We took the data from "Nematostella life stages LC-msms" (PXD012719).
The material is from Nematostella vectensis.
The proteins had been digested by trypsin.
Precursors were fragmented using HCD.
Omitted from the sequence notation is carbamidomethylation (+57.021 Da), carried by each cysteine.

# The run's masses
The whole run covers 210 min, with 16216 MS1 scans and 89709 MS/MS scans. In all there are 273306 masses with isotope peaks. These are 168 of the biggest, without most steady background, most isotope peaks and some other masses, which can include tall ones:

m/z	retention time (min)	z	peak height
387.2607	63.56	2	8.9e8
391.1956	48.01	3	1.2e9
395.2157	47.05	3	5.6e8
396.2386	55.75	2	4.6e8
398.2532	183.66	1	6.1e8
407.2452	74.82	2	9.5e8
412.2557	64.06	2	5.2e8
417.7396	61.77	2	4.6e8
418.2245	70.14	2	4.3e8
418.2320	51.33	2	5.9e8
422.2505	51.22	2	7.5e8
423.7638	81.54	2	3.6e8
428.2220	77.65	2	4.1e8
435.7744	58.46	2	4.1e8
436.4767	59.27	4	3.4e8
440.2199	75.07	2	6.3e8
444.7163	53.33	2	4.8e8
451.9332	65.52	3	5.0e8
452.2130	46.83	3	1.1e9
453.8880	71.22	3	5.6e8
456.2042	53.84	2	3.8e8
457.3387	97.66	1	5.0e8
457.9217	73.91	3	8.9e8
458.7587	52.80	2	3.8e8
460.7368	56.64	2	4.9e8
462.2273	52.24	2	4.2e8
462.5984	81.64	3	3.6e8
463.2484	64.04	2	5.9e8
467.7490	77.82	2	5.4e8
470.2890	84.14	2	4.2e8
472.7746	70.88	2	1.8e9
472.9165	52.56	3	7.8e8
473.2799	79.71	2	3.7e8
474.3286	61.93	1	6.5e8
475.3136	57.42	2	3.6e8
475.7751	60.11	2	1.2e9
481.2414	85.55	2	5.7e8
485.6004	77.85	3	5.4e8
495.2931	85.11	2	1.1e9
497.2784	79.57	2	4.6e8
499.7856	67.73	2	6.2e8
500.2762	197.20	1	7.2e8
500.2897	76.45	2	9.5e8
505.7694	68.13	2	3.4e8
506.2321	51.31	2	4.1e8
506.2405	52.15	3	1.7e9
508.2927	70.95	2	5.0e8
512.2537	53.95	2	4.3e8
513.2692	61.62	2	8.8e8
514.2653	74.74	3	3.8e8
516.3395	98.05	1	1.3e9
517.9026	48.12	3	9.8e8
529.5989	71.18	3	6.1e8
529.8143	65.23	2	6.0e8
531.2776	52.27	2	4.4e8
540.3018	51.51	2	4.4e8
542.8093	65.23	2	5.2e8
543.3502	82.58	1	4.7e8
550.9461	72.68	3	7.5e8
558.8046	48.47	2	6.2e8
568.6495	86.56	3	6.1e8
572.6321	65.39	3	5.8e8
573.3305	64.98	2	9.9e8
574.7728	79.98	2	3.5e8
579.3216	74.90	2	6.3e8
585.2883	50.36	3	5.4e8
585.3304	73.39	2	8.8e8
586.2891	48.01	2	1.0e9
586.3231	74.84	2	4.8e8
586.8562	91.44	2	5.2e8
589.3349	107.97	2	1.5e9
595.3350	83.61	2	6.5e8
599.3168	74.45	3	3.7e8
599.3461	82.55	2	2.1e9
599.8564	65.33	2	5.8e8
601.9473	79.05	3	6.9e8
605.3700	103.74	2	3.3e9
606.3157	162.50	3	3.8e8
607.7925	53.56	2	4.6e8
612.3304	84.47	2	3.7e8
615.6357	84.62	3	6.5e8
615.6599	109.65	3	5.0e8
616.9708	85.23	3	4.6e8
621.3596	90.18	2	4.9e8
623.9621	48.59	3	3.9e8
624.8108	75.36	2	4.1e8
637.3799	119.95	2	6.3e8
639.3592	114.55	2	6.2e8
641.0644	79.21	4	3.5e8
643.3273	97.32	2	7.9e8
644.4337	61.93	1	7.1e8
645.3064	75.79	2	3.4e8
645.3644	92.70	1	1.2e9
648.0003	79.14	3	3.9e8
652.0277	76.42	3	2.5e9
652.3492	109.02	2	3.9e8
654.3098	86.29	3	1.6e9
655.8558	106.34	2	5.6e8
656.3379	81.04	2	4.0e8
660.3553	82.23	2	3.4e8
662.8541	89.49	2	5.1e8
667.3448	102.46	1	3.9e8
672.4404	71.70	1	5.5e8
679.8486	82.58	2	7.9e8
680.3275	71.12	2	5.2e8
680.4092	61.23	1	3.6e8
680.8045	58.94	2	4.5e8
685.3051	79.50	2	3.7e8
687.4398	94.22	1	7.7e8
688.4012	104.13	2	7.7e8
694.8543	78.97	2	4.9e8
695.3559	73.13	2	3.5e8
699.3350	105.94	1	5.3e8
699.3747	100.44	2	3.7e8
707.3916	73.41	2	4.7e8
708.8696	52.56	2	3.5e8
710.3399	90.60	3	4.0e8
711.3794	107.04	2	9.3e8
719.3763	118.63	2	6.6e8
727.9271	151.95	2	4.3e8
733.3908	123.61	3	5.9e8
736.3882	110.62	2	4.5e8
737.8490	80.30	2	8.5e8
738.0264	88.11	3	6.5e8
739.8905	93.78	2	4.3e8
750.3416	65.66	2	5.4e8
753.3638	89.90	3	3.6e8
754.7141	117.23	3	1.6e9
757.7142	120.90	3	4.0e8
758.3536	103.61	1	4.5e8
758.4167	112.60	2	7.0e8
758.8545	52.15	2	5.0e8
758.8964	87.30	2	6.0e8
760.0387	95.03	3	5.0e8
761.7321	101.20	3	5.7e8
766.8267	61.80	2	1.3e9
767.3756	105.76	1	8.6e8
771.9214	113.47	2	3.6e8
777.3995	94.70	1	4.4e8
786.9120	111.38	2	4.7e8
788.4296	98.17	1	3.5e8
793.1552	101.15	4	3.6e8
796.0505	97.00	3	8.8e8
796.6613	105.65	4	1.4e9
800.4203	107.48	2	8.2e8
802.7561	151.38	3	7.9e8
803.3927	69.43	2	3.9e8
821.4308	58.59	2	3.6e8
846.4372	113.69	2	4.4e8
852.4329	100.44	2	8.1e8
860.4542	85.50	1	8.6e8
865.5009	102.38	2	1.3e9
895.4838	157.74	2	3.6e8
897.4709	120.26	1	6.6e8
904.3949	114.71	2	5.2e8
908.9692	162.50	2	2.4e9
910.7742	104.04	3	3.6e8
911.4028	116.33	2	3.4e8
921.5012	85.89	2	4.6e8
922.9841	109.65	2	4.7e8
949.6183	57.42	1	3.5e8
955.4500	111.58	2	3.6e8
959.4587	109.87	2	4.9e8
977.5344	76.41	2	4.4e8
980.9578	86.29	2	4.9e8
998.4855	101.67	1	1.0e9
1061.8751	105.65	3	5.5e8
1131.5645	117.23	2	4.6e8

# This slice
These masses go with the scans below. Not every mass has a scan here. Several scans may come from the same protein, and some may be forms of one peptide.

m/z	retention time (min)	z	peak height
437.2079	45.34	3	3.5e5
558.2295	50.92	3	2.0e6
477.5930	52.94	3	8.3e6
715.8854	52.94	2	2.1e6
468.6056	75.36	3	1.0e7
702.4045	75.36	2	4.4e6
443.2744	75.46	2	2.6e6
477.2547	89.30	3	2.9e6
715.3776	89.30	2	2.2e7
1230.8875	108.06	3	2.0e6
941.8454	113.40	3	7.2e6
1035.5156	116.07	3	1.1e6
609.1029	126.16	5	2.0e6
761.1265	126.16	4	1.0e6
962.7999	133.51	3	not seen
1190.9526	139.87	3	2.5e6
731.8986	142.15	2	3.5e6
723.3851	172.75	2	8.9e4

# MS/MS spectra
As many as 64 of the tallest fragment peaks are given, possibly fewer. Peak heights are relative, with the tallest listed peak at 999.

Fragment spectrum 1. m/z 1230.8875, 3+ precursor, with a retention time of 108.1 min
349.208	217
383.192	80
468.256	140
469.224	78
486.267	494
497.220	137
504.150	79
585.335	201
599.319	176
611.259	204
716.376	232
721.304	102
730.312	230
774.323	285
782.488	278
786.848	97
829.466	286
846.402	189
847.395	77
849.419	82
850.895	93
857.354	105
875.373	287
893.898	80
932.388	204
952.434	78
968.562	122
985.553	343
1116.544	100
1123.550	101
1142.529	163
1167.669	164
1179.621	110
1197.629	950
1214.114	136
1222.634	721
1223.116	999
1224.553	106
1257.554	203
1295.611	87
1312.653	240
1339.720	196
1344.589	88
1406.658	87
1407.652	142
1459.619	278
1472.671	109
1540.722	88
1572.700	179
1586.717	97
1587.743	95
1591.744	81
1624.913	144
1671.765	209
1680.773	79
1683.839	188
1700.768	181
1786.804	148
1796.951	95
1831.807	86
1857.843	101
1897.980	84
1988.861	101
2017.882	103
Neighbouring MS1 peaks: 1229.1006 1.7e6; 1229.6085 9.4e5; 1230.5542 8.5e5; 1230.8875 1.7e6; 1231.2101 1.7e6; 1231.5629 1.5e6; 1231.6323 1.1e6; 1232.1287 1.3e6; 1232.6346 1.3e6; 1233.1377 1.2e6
Peak identities: y11 (1197.63) | y4 (486.27) | y9 (985.55) | b7 (875.37) | y7 (829.47) | b6 (774.32) | b13 (1459.62) | y12 (1312.65) | y6 (716.38) | b13++ (730.31) | y3 (349.21) | b15 (1671.77) | b5 (611.26) | b8 (932.39) | b11 (1257.55) | y5 (585.34) | y15 (1700.77) | b14 (1572.70) | y11++ (599.32) | b10 (1142.53) | b16 (1786.80) | y26++ (1407.65) | y4-H2O (468.26) | b4 (497.22) | y11-H2O (1179.62) | y13 (1472.67) | precursor-NH3+++ (1224.55) | b7-H2O (857.35) | y18 (2017.88) | b13-H2O++ (721.30) | b18 (1988.86) | b17 (1857.84) | b14++ (786.85) | y14 (1586.72) | y15++ (850.90) | b12 (1344.59) | y12-NH3 (1295.61) | y16 (1831.81) | b16++ (893.90) | GPLD internal (383.19) | NNCD internal (504.15) | a4 (469.22)
Peptide call: MVEHNYTGPLDSDIVDAMNNCDPDGVLMVHTTK at M+2
Assignment confidence: very strong, 99%
From: 116 kDa U5 small nuclear ribonucleoprotein component (NEMVEDRAFT_v1g189775, A7SGZ8)

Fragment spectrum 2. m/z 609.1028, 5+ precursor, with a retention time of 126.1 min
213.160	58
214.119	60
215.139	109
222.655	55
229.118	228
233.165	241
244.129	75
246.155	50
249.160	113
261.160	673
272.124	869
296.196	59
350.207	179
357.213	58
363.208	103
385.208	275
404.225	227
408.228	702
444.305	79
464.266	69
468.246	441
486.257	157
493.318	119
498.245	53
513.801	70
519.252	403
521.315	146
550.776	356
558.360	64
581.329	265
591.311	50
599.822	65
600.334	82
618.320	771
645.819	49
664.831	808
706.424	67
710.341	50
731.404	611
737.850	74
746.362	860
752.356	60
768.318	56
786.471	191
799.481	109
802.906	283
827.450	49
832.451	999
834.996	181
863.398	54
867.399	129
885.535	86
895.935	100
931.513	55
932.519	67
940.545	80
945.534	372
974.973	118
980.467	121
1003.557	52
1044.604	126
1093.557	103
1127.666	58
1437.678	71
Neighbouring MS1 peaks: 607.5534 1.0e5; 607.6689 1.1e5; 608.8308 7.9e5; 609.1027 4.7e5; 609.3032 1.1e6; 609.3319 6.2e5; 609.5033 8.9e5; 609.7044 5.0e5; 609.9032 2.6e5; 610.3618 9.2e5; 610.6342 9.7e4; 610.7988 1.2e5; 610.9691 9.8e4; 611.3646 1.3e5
Peak identities: y11++ (746.36) | y10++ (664.83) | y8++ (550.78) | y12++ (802.91) | b2 (229.12) | b9 (980.47) | y16++ (974.97) | b10 (1093.56) | y14++ (895.94) | y3 (444.31) | y11-NH3++ (737.85) | b14 (1437.68) | b7 (768.32) | y3++ (222.66) | b14-H2O++ (710.34) | b13-H2O++ (645.82)
Peptide call: VEESGEHVILGTGELYLDCIMHDLRR
Assignment confidence: strong, 90%
From: 116 kDa U5 small nuclear ribonucleoprotein component (NEMVEDRAFT_v1g189775, A7SGZ8)

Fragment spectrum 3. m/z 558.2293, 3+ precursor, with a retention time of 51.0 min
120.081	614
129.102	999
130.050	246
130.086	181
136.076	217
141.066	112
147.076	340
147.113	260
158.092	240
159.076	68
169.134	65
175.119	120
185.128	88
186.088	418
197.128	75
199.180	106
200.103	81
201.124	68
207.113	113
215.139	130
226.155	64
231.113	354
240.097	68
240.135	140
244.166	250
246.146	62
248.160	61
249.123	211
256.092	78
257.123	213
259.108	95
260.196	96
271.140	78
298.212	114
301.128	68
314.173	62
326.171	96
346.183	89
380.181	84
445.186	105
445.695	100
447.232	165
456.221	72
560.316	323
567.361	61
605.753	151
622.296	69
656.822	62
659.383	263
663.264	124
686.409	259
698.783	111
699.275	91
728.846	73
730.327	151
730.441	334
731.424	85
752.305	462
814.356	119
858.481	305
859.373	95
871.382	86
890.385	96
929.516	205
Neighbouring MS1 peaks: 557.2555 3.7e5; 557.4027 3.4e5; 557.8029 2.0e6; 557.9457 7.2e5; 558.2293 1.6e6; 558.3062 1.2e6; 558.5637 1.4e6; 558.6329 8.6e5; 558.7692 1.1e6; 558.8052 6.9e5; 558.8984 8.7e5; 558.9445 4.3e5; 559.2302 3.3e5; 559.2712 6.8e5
Peak identities: y1-H2O (129.10) | F immonium (120.08) | y6 (752.31) | y1 (147.11) | Y immonium (136.08) | a2 (249.12) | y1-NH3 (130.09) | y10++ (605.75) | y11++ (663.26) | y12++ (698.78) | y7++ (445.19) | b2-H2O (259.11)
Peptide call: EFADSAYHPSCTCK
Assignment confidence: strong, 90%
From: Glucose-methanol-choline oxidoreductase N-terminal domain-containing protein (NEMVEDRAFT_v1g112198, A7SBJ6)

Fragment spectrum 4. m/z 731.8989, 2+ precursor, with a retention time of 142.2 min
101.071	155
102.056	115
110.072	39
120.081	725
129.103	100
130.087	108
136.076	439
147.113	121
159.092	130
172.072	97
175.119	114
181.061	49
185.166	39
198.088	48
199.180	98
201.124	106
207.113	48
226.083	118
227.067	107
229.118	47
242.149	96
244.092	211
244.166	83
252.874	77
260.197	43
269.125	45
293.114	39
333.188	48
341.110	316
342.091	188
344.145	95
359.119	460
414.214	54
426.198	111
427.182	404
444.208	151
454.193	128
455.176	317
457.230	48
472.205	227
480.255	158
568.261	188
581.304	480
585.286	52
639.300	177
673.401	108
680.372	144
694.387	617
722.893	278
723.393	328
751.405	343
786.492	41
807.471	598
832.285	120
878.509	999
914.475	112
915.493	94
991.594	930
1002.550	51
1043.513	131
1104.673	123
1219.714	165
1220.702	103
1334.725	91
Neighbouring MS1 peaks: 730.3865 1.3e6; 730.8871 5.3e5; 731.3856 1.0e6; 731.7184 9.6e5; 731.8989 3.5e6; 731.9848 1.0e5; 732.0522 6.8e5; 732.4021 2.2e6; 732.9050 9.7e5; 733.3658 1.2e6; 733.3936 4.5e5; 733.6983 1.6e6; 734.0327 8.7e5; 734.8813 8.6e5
Peak identities: y8 (878.51) | y9 (991.59) | F immonium (120.08) | y6 (694.39) | y7 (807.47) | y5 (581.30) | b3 (359.12) | b7-H2O (751.41) | precursor-H2O++ M+1 (723.39) | b4-NH3 (455.18) | b3-H2O (341.11) | precursor-H2O++ (722.89) | b4 (472.21) | b2 (244.09) | b5-NH3 (568.26) | b3-NH3 (342.09) | b6-NH3 (639.30) | y11 (1219.71) | y4 (480.26) | a1 (101.07) | a4 (444.21) | b4-H2O (454.19) | y10 (1104.67) | b2-H2O (226.08) | y1 (175.12) | b2-NH3 (227.07) | DI-CO internal (201.12) | DDI internal (344.15) | y12 (1334.73) | b5 (585.29) | DDIL internal (457.23) | y3 (333.19) | DI internal (229.12)
Peptide call: QDDILALLTFASR
Assignment confidence: very strong, 99%
From: FAM124 domain-containing protein (NEMVEDRAFT_v1g244535, A7SDN5)

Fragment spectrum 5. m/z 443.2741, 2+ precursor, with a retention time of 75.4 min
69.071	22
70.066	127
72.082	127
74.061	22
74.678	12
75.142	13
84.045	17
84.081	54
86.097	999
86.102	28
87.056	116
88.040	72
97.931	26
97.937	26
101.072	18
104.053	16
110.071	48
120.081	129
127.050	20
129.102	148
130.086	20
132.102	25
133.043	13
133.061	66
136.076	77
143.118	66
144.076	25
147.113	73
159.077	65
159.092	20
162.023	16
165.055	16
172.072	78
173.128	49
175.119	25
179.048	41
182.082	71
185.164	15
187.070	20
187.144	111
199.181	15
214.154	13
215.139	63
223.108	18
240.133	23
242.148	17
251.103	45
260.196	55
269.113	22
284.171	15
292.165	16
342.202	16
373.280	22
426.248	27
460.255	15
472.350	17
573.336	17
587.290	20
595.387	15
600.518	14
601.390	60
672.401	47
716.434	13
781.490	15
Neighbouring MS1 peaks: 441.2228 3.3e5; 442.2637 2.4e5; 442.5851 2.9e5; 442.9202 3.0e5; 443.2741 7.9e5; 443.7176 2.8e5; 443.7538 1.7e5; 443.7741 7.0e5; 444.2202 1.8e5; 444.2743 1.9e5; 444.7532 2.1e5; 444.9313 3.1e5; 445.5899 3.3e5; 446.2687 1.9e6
Peak identities: L/I immonium (86.10) | y1-H2O (129.10) | V immonium (72.08) | a1 (87.06) | b2 (172.07) | y1 (147.11) | y5 (601.39) | y2 (260.20) | K-NH3 immonium (84.08) | a2 (144.08) | y3 (373.28) | y1-NH3 (130.09) | E-H2O immonium (84.05) | y4 (472.35) | LEV internal (342.20)
Peptide call: NGLEVILK
Assignment confidence: very strong, 99%
From: FAM124 domain-containing protein (NEMVEDRAFT_v1g244535, A7SDN5)

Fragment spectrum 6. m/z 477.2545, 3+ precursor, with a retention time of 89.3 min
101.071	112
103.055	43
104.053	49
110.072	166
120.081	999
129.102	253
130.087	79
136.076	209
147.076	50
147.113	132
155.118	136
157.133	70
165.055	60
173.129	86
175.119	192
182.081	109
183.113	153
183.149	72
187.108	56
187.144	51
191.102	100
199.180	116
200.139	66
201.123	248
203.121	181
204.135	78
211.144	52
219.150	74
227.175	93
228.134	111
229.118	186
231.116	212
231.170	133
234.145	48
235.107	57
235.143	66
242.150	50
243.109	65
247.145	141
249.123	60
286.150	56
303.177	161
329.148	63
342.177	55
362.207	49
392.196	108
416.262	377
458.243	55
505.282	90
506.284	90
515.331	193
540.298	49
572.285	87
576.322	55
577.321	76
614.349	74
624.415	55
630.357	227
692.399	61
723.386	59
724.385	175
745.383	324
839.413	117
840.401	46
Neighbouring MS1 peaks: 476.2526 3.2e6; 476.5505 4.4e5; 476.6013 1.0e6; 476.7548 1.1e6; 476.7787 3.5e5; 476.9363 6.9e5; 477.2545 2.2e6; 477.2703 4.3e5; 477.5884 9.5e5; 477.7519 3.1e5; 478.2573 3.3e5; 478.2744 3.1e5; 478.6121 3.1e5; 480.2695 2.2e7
Peak identities: y3 (416.26) | y6 (745.38) | y5 (630.36) | b2 (231.12) | y4 (515.33) | y1 (175.12) | a2 (203.12) | y2 (303.18) | Q immonium (101.07) | b5 (572.29) | y2-NH3 (286.15) | b4 (458.24) | VQN internal (342.18) | M immonium (104.05)
Peptide call: VMVQNIDDVLQR
Assignment confidence: very strong, 99%
From: Vesicle-trafficking protein SEC22b (NEMVEDRAFT_v1g165401, A7S1V0)

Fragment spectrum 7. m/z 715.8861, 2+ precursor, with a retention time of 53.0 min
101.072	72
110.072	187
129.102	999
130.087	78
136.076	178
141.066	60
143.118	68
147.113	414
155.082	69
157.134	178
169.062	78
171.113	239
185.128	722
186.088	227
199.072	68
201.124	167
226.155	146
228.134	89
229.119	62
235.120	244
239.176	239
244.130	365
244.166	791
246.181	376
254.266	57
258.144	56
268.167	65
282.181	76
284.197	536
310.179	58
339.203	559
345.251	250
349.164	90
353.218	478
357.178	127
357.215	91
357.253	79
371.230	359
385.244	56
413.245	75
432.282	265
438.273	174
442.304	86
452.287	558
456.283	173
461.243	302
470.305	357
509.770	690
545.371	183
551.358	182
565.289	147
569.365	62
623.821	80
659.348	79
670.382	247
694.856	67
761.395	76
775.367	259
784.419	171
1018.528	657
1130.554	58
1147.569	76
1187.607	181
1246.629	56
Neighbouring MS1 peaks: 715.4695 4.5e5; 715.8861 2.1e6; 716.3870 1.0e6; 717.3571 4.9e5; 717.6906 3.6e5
Peak identities: y1-H2O (129.10) | y2 (244.17) | b2 (185.13) | y9++ (509.77) | y9 (1018.53) | b3 (284.20) | y1 (147.11) | y8++ (461.24) | y6 (670.38) | PH internal (235.12) | AV internal (171.11) | H immonium (110.07) | b11 (1187.61) | a2 (157.13) | y7 (784.42) | VE-CO internal (201.12) | y10-H2O++ (565.29) | y2-H2O (226.16) | PHN internal (349.16) | y11++ (623.82) | y12++ (659.35) | y3 (357.25) | y1-NH3 (130.09) | b7 (761.40) | y10 (1147.57) | b4 (413.25) | AV-CO internal (143.12) | VE internal (229.12) | y10-NH3 (1130.55) | y11 (1246.63) | a4 (385.24)
Peptide call: IAVEPHNPSELPK
Assignment confidence: very strong, 99%
From: 116 kDa U5 small nuclear ribonucleoprotein component (NEMVEDRAFT_v1g189775, A7SGZ8)

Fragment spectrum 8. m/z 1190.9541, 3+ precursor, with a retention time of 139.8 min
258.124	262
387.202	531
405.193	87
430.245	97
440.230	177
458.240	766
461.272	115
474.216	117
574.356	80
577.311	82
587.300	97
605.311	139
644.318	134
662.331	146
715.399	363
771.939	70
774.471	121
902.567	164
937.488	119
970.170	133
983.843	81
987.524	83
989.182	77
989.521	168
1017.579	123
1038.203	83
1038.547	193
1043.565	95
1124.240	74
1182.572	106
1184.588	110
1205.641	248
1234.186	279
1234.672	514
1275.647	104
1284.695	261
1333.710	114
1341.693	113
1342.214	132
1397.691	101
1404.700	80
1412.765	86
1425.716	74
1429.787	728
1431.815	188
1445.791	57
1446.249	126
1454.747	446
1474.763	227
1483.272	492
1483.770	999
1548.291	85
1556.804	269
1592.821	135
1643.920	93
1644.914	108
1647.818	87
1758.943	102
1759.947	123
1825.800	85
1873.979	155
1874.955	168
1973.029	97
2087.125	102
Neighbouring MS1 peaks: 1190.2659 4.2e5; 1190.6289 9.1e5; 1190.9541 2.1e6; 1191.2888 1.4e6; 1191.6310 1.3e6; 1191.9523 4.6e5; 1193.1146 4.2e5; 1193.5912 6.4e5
Peak identities: y28++ M+1 (1483.77) | b4 (458.24) | y13 (1429.79) | b3 (387.20) | y28++ (1483.27) | y27++ (1454.75) | y13++ (715.40) | y29++ (1556.80) | WA internal (258.12) | y24++ (1284.70) | y22++ (1205.64) | y28-NH3++ (1474.76) | b4-H2O (440.23) | y8 (902.57) | y17 (1873.98) | b6 (662.33) | b5 (605.31) | b6-H2O (644.32) | y27-NH3++ (1446.25) | y16 M+1 (1759.95) | y7 (774.47) | y17++ (937.49) | y4 (461.27) | y15 M+1 (1644.91) | y16 (1758.94) | y18 (1973.03) | b5-H2O (587.30) | a4 (430.25) | y19++ (1043.57) | y15 (1643.92) | WAF internal (405.19) | y13-NH3 (1412.77) | y29-NH3++ (1548.29) | a5 (577.31) | y5 (574.36) | y14++ (771.94)
Peptide call: SIWAFGPENTGPNILVDDTLPSEVDKSLLNTVK at M+1
Assignment confidence: very strong, 99%
From: 116 kDa U5 small nuclear ribonucleoprotein component (NEMVEDRAFT_v1g189775, A7SGZ8)

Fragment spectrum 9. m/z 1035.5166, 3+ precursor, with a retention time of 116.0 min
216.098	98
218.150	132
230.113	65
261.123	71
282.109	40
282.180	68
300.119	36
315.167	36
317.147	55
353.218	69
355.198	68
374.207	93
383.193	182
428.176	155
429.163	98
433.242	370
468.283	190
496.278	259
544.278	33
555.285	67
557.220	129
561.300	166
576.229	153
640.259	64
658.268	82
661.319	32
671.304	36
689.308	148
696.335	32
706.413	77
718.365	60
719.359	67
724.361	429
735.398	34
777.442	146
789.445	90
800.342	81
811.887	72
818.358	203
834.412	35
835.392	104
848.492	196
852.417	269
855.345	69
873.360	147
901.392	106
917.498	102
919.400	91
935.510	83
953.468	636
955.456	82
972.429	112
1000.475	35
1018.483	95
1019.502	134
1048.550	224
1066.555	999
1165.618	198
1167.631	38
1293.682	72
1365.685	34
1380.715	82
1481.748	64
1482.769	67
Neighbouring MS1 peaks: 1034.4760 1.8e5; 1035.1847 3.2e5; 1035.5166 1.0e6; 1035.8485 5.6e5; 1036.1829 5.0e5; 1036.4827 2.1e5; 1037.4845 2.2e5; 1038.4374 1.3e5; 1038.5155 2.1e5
Peak identities: b11 (1066.56) | y8 (953.47) | y6 (724.36) | y4 (433.24) | y7 (852.42) | b5 (496.28) | b11-H2O (1048.55) | y10 (1165.62) | b9 (848.49) | a5 (468.28) | b4 (383.19) | y5 (561.30) | PSDQ internal (428.18) | b8 (777.44) | y18++ (1019.50) | y2 (218.15) | PSDQE internal (557.22) | y7-NH3 (835.39) | b10-H2O (917.50) | SQ internal (216.10) | b10 (935.51) | PSDQET internal (658.27) | y12 (1380.72) | b7 (706.41) | y11 (1293.68) | PLAA internal (353.22) | PLA internal (282.18) | a4 (355.20) | TQ internal (230.11) | y13 (1481.75) | TSQ internal (317.15) | PSD-H2O internal (282.11) | PSD internal (300.12) | SQV internal (315.17) | y7-H2O (834.41) | b14 (1365.69) | y5-NH3 (544.28)
Peptide call: LPDGLPLAASMPSDQETSQVLTQYQSQAK at M+1
Assignment confidence: very strong, 99%
From: Vesicle-trafficking protein SEC22b (NEMVEDRAFT_v1g165401, A7S1V0)

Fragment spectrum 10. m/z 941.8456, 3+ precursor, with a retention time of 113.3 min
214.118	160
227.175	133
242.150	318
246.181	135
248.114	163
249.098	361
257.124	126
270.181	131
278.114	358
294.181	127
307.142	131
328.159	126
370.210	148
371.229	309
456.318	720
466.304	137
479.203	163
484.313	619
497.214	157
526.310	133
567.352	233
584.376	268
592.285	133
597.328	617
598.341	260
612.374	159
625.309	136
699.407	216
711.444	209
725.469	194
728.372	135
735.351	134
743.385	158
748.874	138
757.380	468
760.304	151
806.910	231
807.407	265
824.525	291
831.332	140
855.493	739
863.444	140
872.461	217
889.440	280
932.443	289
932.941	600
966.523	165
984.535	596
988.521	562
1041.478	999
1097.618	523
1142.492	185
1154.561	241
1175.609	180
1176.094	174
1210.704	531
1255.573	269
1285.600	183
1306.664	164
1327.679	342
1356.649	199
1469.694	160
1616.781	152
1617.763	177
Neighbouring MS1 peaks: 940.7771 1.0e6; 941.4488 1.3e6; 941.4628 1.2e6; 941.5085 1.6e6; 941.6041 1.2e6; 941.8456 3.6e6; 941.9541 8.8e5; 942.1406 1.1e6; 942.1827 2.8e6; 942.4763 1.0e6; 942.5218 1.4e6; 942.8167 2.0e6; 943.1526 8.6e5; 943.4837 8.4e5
Peak identities: y8 (855.49) | y4 (456.32) | y9 (984.54) | b8 (988.52) | y11 (1210.70) | y10 (1097.62) | b13++ (757.38) | b2 (278.11) | b12 (1327.68) | y5 (584.38) | b14++ M+1 (807.41) | y5-NH3 (567.35) | b14++ (806.91) | y6 (699.41) | y9-H2O (966.52) | b13-NH3++ (748.87) | PAGNWV internal (625.31) | y2 (246.18)
Peptide call: YNIEVNRVPAGNWVLIEGVDQPIVK at M+1
Assignment confidence: very strong, 99%
From: 116 kDa U5 small nuclear ribonucleoprotein component (NEMVEDRAFT_v1g189775, A7SGZ8)

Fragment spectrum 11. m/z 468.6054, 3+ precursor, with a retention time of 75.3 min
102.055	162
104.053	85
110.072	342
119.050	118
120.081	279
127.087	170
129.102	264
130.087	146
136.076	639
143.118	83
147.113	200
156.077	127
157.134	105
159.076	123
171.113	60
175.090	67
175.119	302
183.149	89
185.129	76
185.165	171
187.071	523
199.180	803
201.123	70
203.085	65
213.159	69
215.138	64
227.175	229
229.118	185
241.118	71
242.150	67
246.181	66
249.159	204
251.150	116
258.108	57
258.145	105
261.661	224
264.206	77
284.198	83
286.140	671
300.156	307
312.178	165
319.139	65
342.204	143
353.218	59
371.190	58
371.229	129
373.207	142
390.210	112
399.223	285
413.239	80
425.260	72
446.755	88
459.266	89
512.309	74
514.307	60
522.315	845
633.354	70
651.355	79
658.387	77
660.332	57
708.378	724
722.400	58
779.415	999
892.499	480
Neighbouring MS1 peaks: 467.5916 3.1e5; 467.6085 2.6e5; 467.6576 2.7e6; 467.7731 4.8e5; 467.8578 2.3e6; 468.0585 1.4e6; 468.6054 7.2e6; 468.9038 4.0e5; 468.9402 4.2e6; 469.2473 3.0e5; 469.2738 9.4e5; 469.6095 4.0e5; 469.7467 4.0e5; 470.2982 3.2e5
Peak identities: y7 (779.42) | y4 (522.32) | a2 (199.18) | y6 (708.38) | DAV internal (286.14) | DA internal (187.07) | y8 (892.50) | H immonium (110.07) | LDA internal (300.16) | y1 (175.12) | LDAV internal (399.22) | b2 (227.18) | y4++ (261.66) | LD internal (229.12) | VI-CO internal (185.17) | y2 (312.18) | E immonium (102.06) | b3 (342.20) | DA-CO internal (159.08) | IH internal (251.15) | y7++ (390.21) | IA-CO internal (157.13) | y8++ (446.76) | AV-CO internal (143.12) | AVI internal (284.20) | b4 (413.24) | y5 (651.36) | IA internal (185.13) | b5 (512.31) | y3 (425.26) | LD-CO internal (201.12) | VI internal (213.16) | IAG internal (242.15) | AV internal (171.11) | IAGE internal (371.19) | AGE internal (258.11)
Peptide call: ILDAVIAGEPIHR
Assignment confidence: very strong, 99%
From: 116 kDa U5 small nuclear ribonucleoprotein component (NEMVEDRAFT_v1g189775, A7SGZ8)

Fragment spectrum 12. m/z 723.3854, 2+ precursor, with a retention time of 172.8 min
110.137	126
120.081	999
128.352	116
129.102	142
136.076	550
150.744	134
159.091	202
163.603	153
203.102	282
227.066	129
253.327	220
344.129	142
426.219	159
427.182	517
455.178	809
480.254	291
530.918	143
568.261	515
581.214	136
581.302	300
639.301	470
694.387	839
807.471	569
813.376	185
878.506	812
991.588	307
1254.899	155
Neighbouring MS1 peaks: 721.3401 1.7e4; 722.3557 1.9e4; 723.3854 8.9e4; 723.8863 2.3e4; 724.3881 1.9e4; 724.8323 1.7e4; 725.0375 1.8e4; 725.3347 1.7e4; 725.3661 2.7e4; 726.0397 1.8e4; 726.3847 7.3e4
Against scan 4, this peptide measures about 17.03 Da lighter. The peaks in common include scan 4's y4, y5, y6, y7, y8 and y9. Moved by the same mass: that scan's b2 to 227.07, b4 to 455.18, b5 to 568.26.
Peak identities: F immonium (120.08) | y6 (694.39) | y8 (878.51) | b4 (455.18) | y7 (807.47) | a4 (427.18) | b5 (568.26) | b6 (639.30) | y9 (991.59) | y5 (581.30) | y4 (480.25) | b2 (227.07)
Peptide call: (pyro)-QDDILALLTFASR
Assignment confidence: very strong, 99%
From: FAM124 domain-containing protein (NEMVEDRAFT_v1g244535, A7SDN5)

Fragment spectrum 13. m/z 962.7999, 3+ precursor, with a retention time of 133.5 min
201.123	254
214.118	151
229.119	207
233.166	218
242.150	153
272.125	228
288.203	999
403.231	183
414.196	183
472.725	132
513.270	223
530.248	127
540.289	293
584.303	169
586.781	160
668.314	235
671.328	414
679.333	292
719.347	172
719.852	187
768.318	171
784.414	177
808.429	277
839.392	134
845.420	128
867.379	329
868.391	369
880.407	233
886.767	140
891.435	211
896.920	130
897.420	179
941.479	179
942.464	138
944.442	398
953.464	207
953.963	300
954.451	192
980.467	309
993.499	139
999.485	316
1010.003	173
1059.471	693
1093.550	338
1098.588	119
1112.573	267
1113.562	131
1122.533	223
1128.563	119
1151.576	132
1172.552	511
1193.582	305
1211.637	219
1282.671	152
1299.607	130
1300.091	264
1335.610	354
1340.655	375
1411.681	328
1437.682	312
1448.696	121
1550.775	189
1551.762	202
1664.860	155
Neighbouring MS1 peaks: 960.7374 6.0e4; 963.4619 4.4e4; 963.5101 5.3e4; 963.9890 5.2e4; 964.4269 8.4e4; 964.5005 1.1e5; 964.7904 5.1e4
Peak identities: y2 (288.20) | y8 (1059.47) | y9 (1172.55) | y5 (671.33) | y7 (944.44) | y10 (1335.61) | b10 (1093.55) | b8 (867.38) | b14 (1437.68) | b9 (980.47) | y16++ M+1 (953.96) | y4 (540.29) | a2 (201.12) | y10++ (668.31) | b2 (229.12) | y16++ (953.46) | b15 (1550.78) | b14++ M+1 (719.85) | y3 (403.23) | y15++ M+1 (897.42) | y6 (784.41) | y17++ (1010.00) | b14++ (719.35) | b7 (768.32) | y9++ (586.78) | a8 (839.39) | y7++ (472.73) | y15++ (896.92) | b23++ (1299.61) | y11 (1448.70)
Peptide call: VEESGEHVILGTGELYLDCIMHDLR at M+1
Assignment confidence: very strong, 99%
From: 116 kDa U5 small nuclear ribonucleoprotein component (NEMVEDRAFT_v1g189775, A7SGZ8)

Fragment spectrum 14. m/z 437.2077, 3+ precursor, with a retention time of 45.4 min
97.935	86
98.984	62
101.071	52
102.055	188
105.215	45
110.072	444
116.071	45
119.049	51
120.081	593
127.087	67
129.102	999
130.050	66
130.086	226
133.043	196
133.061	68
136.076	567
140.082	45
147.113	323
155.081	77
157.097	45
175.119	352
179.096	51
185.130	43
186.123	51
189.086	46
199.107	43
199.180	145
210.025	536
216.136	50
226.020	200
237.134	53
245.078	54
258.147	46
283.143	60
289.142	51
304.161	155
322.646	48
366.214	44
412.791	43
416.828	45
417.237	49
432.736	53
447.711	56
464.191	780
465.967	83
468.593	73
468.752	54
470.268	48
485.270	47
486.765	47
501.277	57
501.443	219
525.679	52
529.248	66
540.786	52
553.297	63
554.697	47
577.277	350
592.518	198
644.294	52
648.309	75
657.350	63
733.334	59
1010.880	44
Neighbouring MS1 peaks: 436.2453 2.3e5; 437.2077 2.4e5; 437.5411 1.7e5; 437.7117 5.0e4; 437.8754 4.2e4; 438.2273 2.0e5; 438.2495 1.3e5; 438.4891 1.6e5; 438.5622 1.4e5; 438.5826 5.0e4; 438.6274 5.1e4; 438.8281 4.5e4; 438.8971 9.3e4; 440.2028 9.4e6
Peak identities: y3 (464.19) | y1 (175.12) | y4 (577.28) | C(cam) immonium (133.04) | E immonium (102.06) | y2 (304.16) | y5 (648.31) | b7 (733.33) | b6-H2O (644.29) | y4++ (289.14) | b6-H2O++ (322.65) | b2 (189.09)
Peptide call: TSKDETAICER
Assignment confidence: very strong, 99%
From: V-SNARE coiled-coil homology domain-containing protein (NEMVEDRAFT_v1g248457, A7T154)

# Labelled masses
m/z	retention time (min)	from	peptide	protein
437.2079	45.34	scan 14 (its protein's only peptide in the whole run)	TSKDETAICER	V-SNARE coiled-coil homology domain-containing protein (A7T154) (rests on one peptide)
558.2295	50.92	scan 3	EFADSAYHPSCTCK	Glucose-methanol-choline oxidoreductase N-terminal domain-containing protein (A7SBJ6)
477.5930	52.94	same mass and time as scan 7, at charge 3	IAVEPHNPSELPK	116 kDa U5 small nuclear ribonucleoprotein component (A7SGZ8)
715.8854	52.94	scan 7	IAVEPHNPSELPK	116 kDa U5 small nuclear ribonucleoprotein component (A7SGZ8)
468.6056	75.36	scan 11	ILDAVIAGEPIHR	116 kDa U5 small nuclear ribonucleoprotein component (A7SGZ8)
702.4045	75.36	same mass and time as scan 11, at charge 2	ILDAVIAGEPIHR	116 kDa U5 small nuclear ribonucleoprotein component (A7SGZ8)
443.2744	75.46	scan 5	NGLEVILK	FAM124 domain-containing protein (A7SDN5)
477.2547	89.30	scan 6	VMVQNIDDVLQR	Vesicle-trafficking protein SEC22b (A7S1V0)
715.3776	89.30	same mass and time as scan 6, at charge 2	VMVQNIDDVLQR	Vesicle-trafficking protein SEC22b (A7S1V0)
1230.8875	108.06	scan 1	MVEHNYTGPLDSDIVDAMNNCDPDGVLMVHTTK at M+2	116 kDa U5 small nuclear ribonucleoprotein component (A7SGZ8)
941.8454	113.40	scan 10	YNIEVNRVPAGNWVLIEGVDQPIVK at M+1	116 kDa U5 small nuclear ribonucleoprotein component (A7SGZ8)
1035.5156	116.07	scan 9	LPDGLPLAASMPSDQETSQVLTQYQSQAK at M+1	Vesicle-trafficking protein SEC22b (A7S1V0)
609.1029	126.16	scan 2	VEESGEHVILGTGELYLDCIMHDLRR	116 kDa U5 small nuclear ribonucleoprotein component (A7SGZ8)
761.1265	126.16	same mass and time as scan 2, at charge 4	VEESGEHVILGTGELYLDCIMHDLRR	116 kDa U5 small nuclear ribonucleoprotein component (A7SGZ8)
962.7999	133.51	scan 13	VEESGEHVILGTGELYLDCIMHDLR at M+1	116 kDa U5 small nuclear ribonucleoprotein component (A7SGZ8)
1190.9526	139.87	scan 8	SIWAFGPENTGPNILVDDTLPSEVDKSLLNTVK at M+1	116 kDa U5 small nuclear ribonucleoprotein component (A7SGZ8)
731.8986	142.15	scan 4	QDDILALLTFASR	FAM124 domain-containing protein (A7SDN5)
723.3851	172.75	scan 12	(pyro)-QDDILALLTFASR	FAM124 domain-containing protein (A7SDN5)

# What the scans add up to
- Scans 1, 2, 7, 8, 10, 11 and 13: 7 peptides of 116 kDa U5 small nuclear ribonucleoprotein component (NEMVEDRAFT_v1g189775, A7SGZ8). These scans cover residues 451-483, 540-564, 593-605, 624-649, 734-766 and 794-806 of its 975 residues.
- Scans 4, 5 and 12: 2 peptides of FAM124 domain-containing protein (NEMVEDRAFT_v1g244535, A7SDN5). These scans cover residues 146-158 and 190-197 of its 482 residues.
- Scans 6 and 9: 2 peptides of Vesicle-trafficking protein SEC22b (NEMVEDRAFT_v1g165401, A7S1V0). These scans cover residues 10-38 and 148-159 of its 215 residues.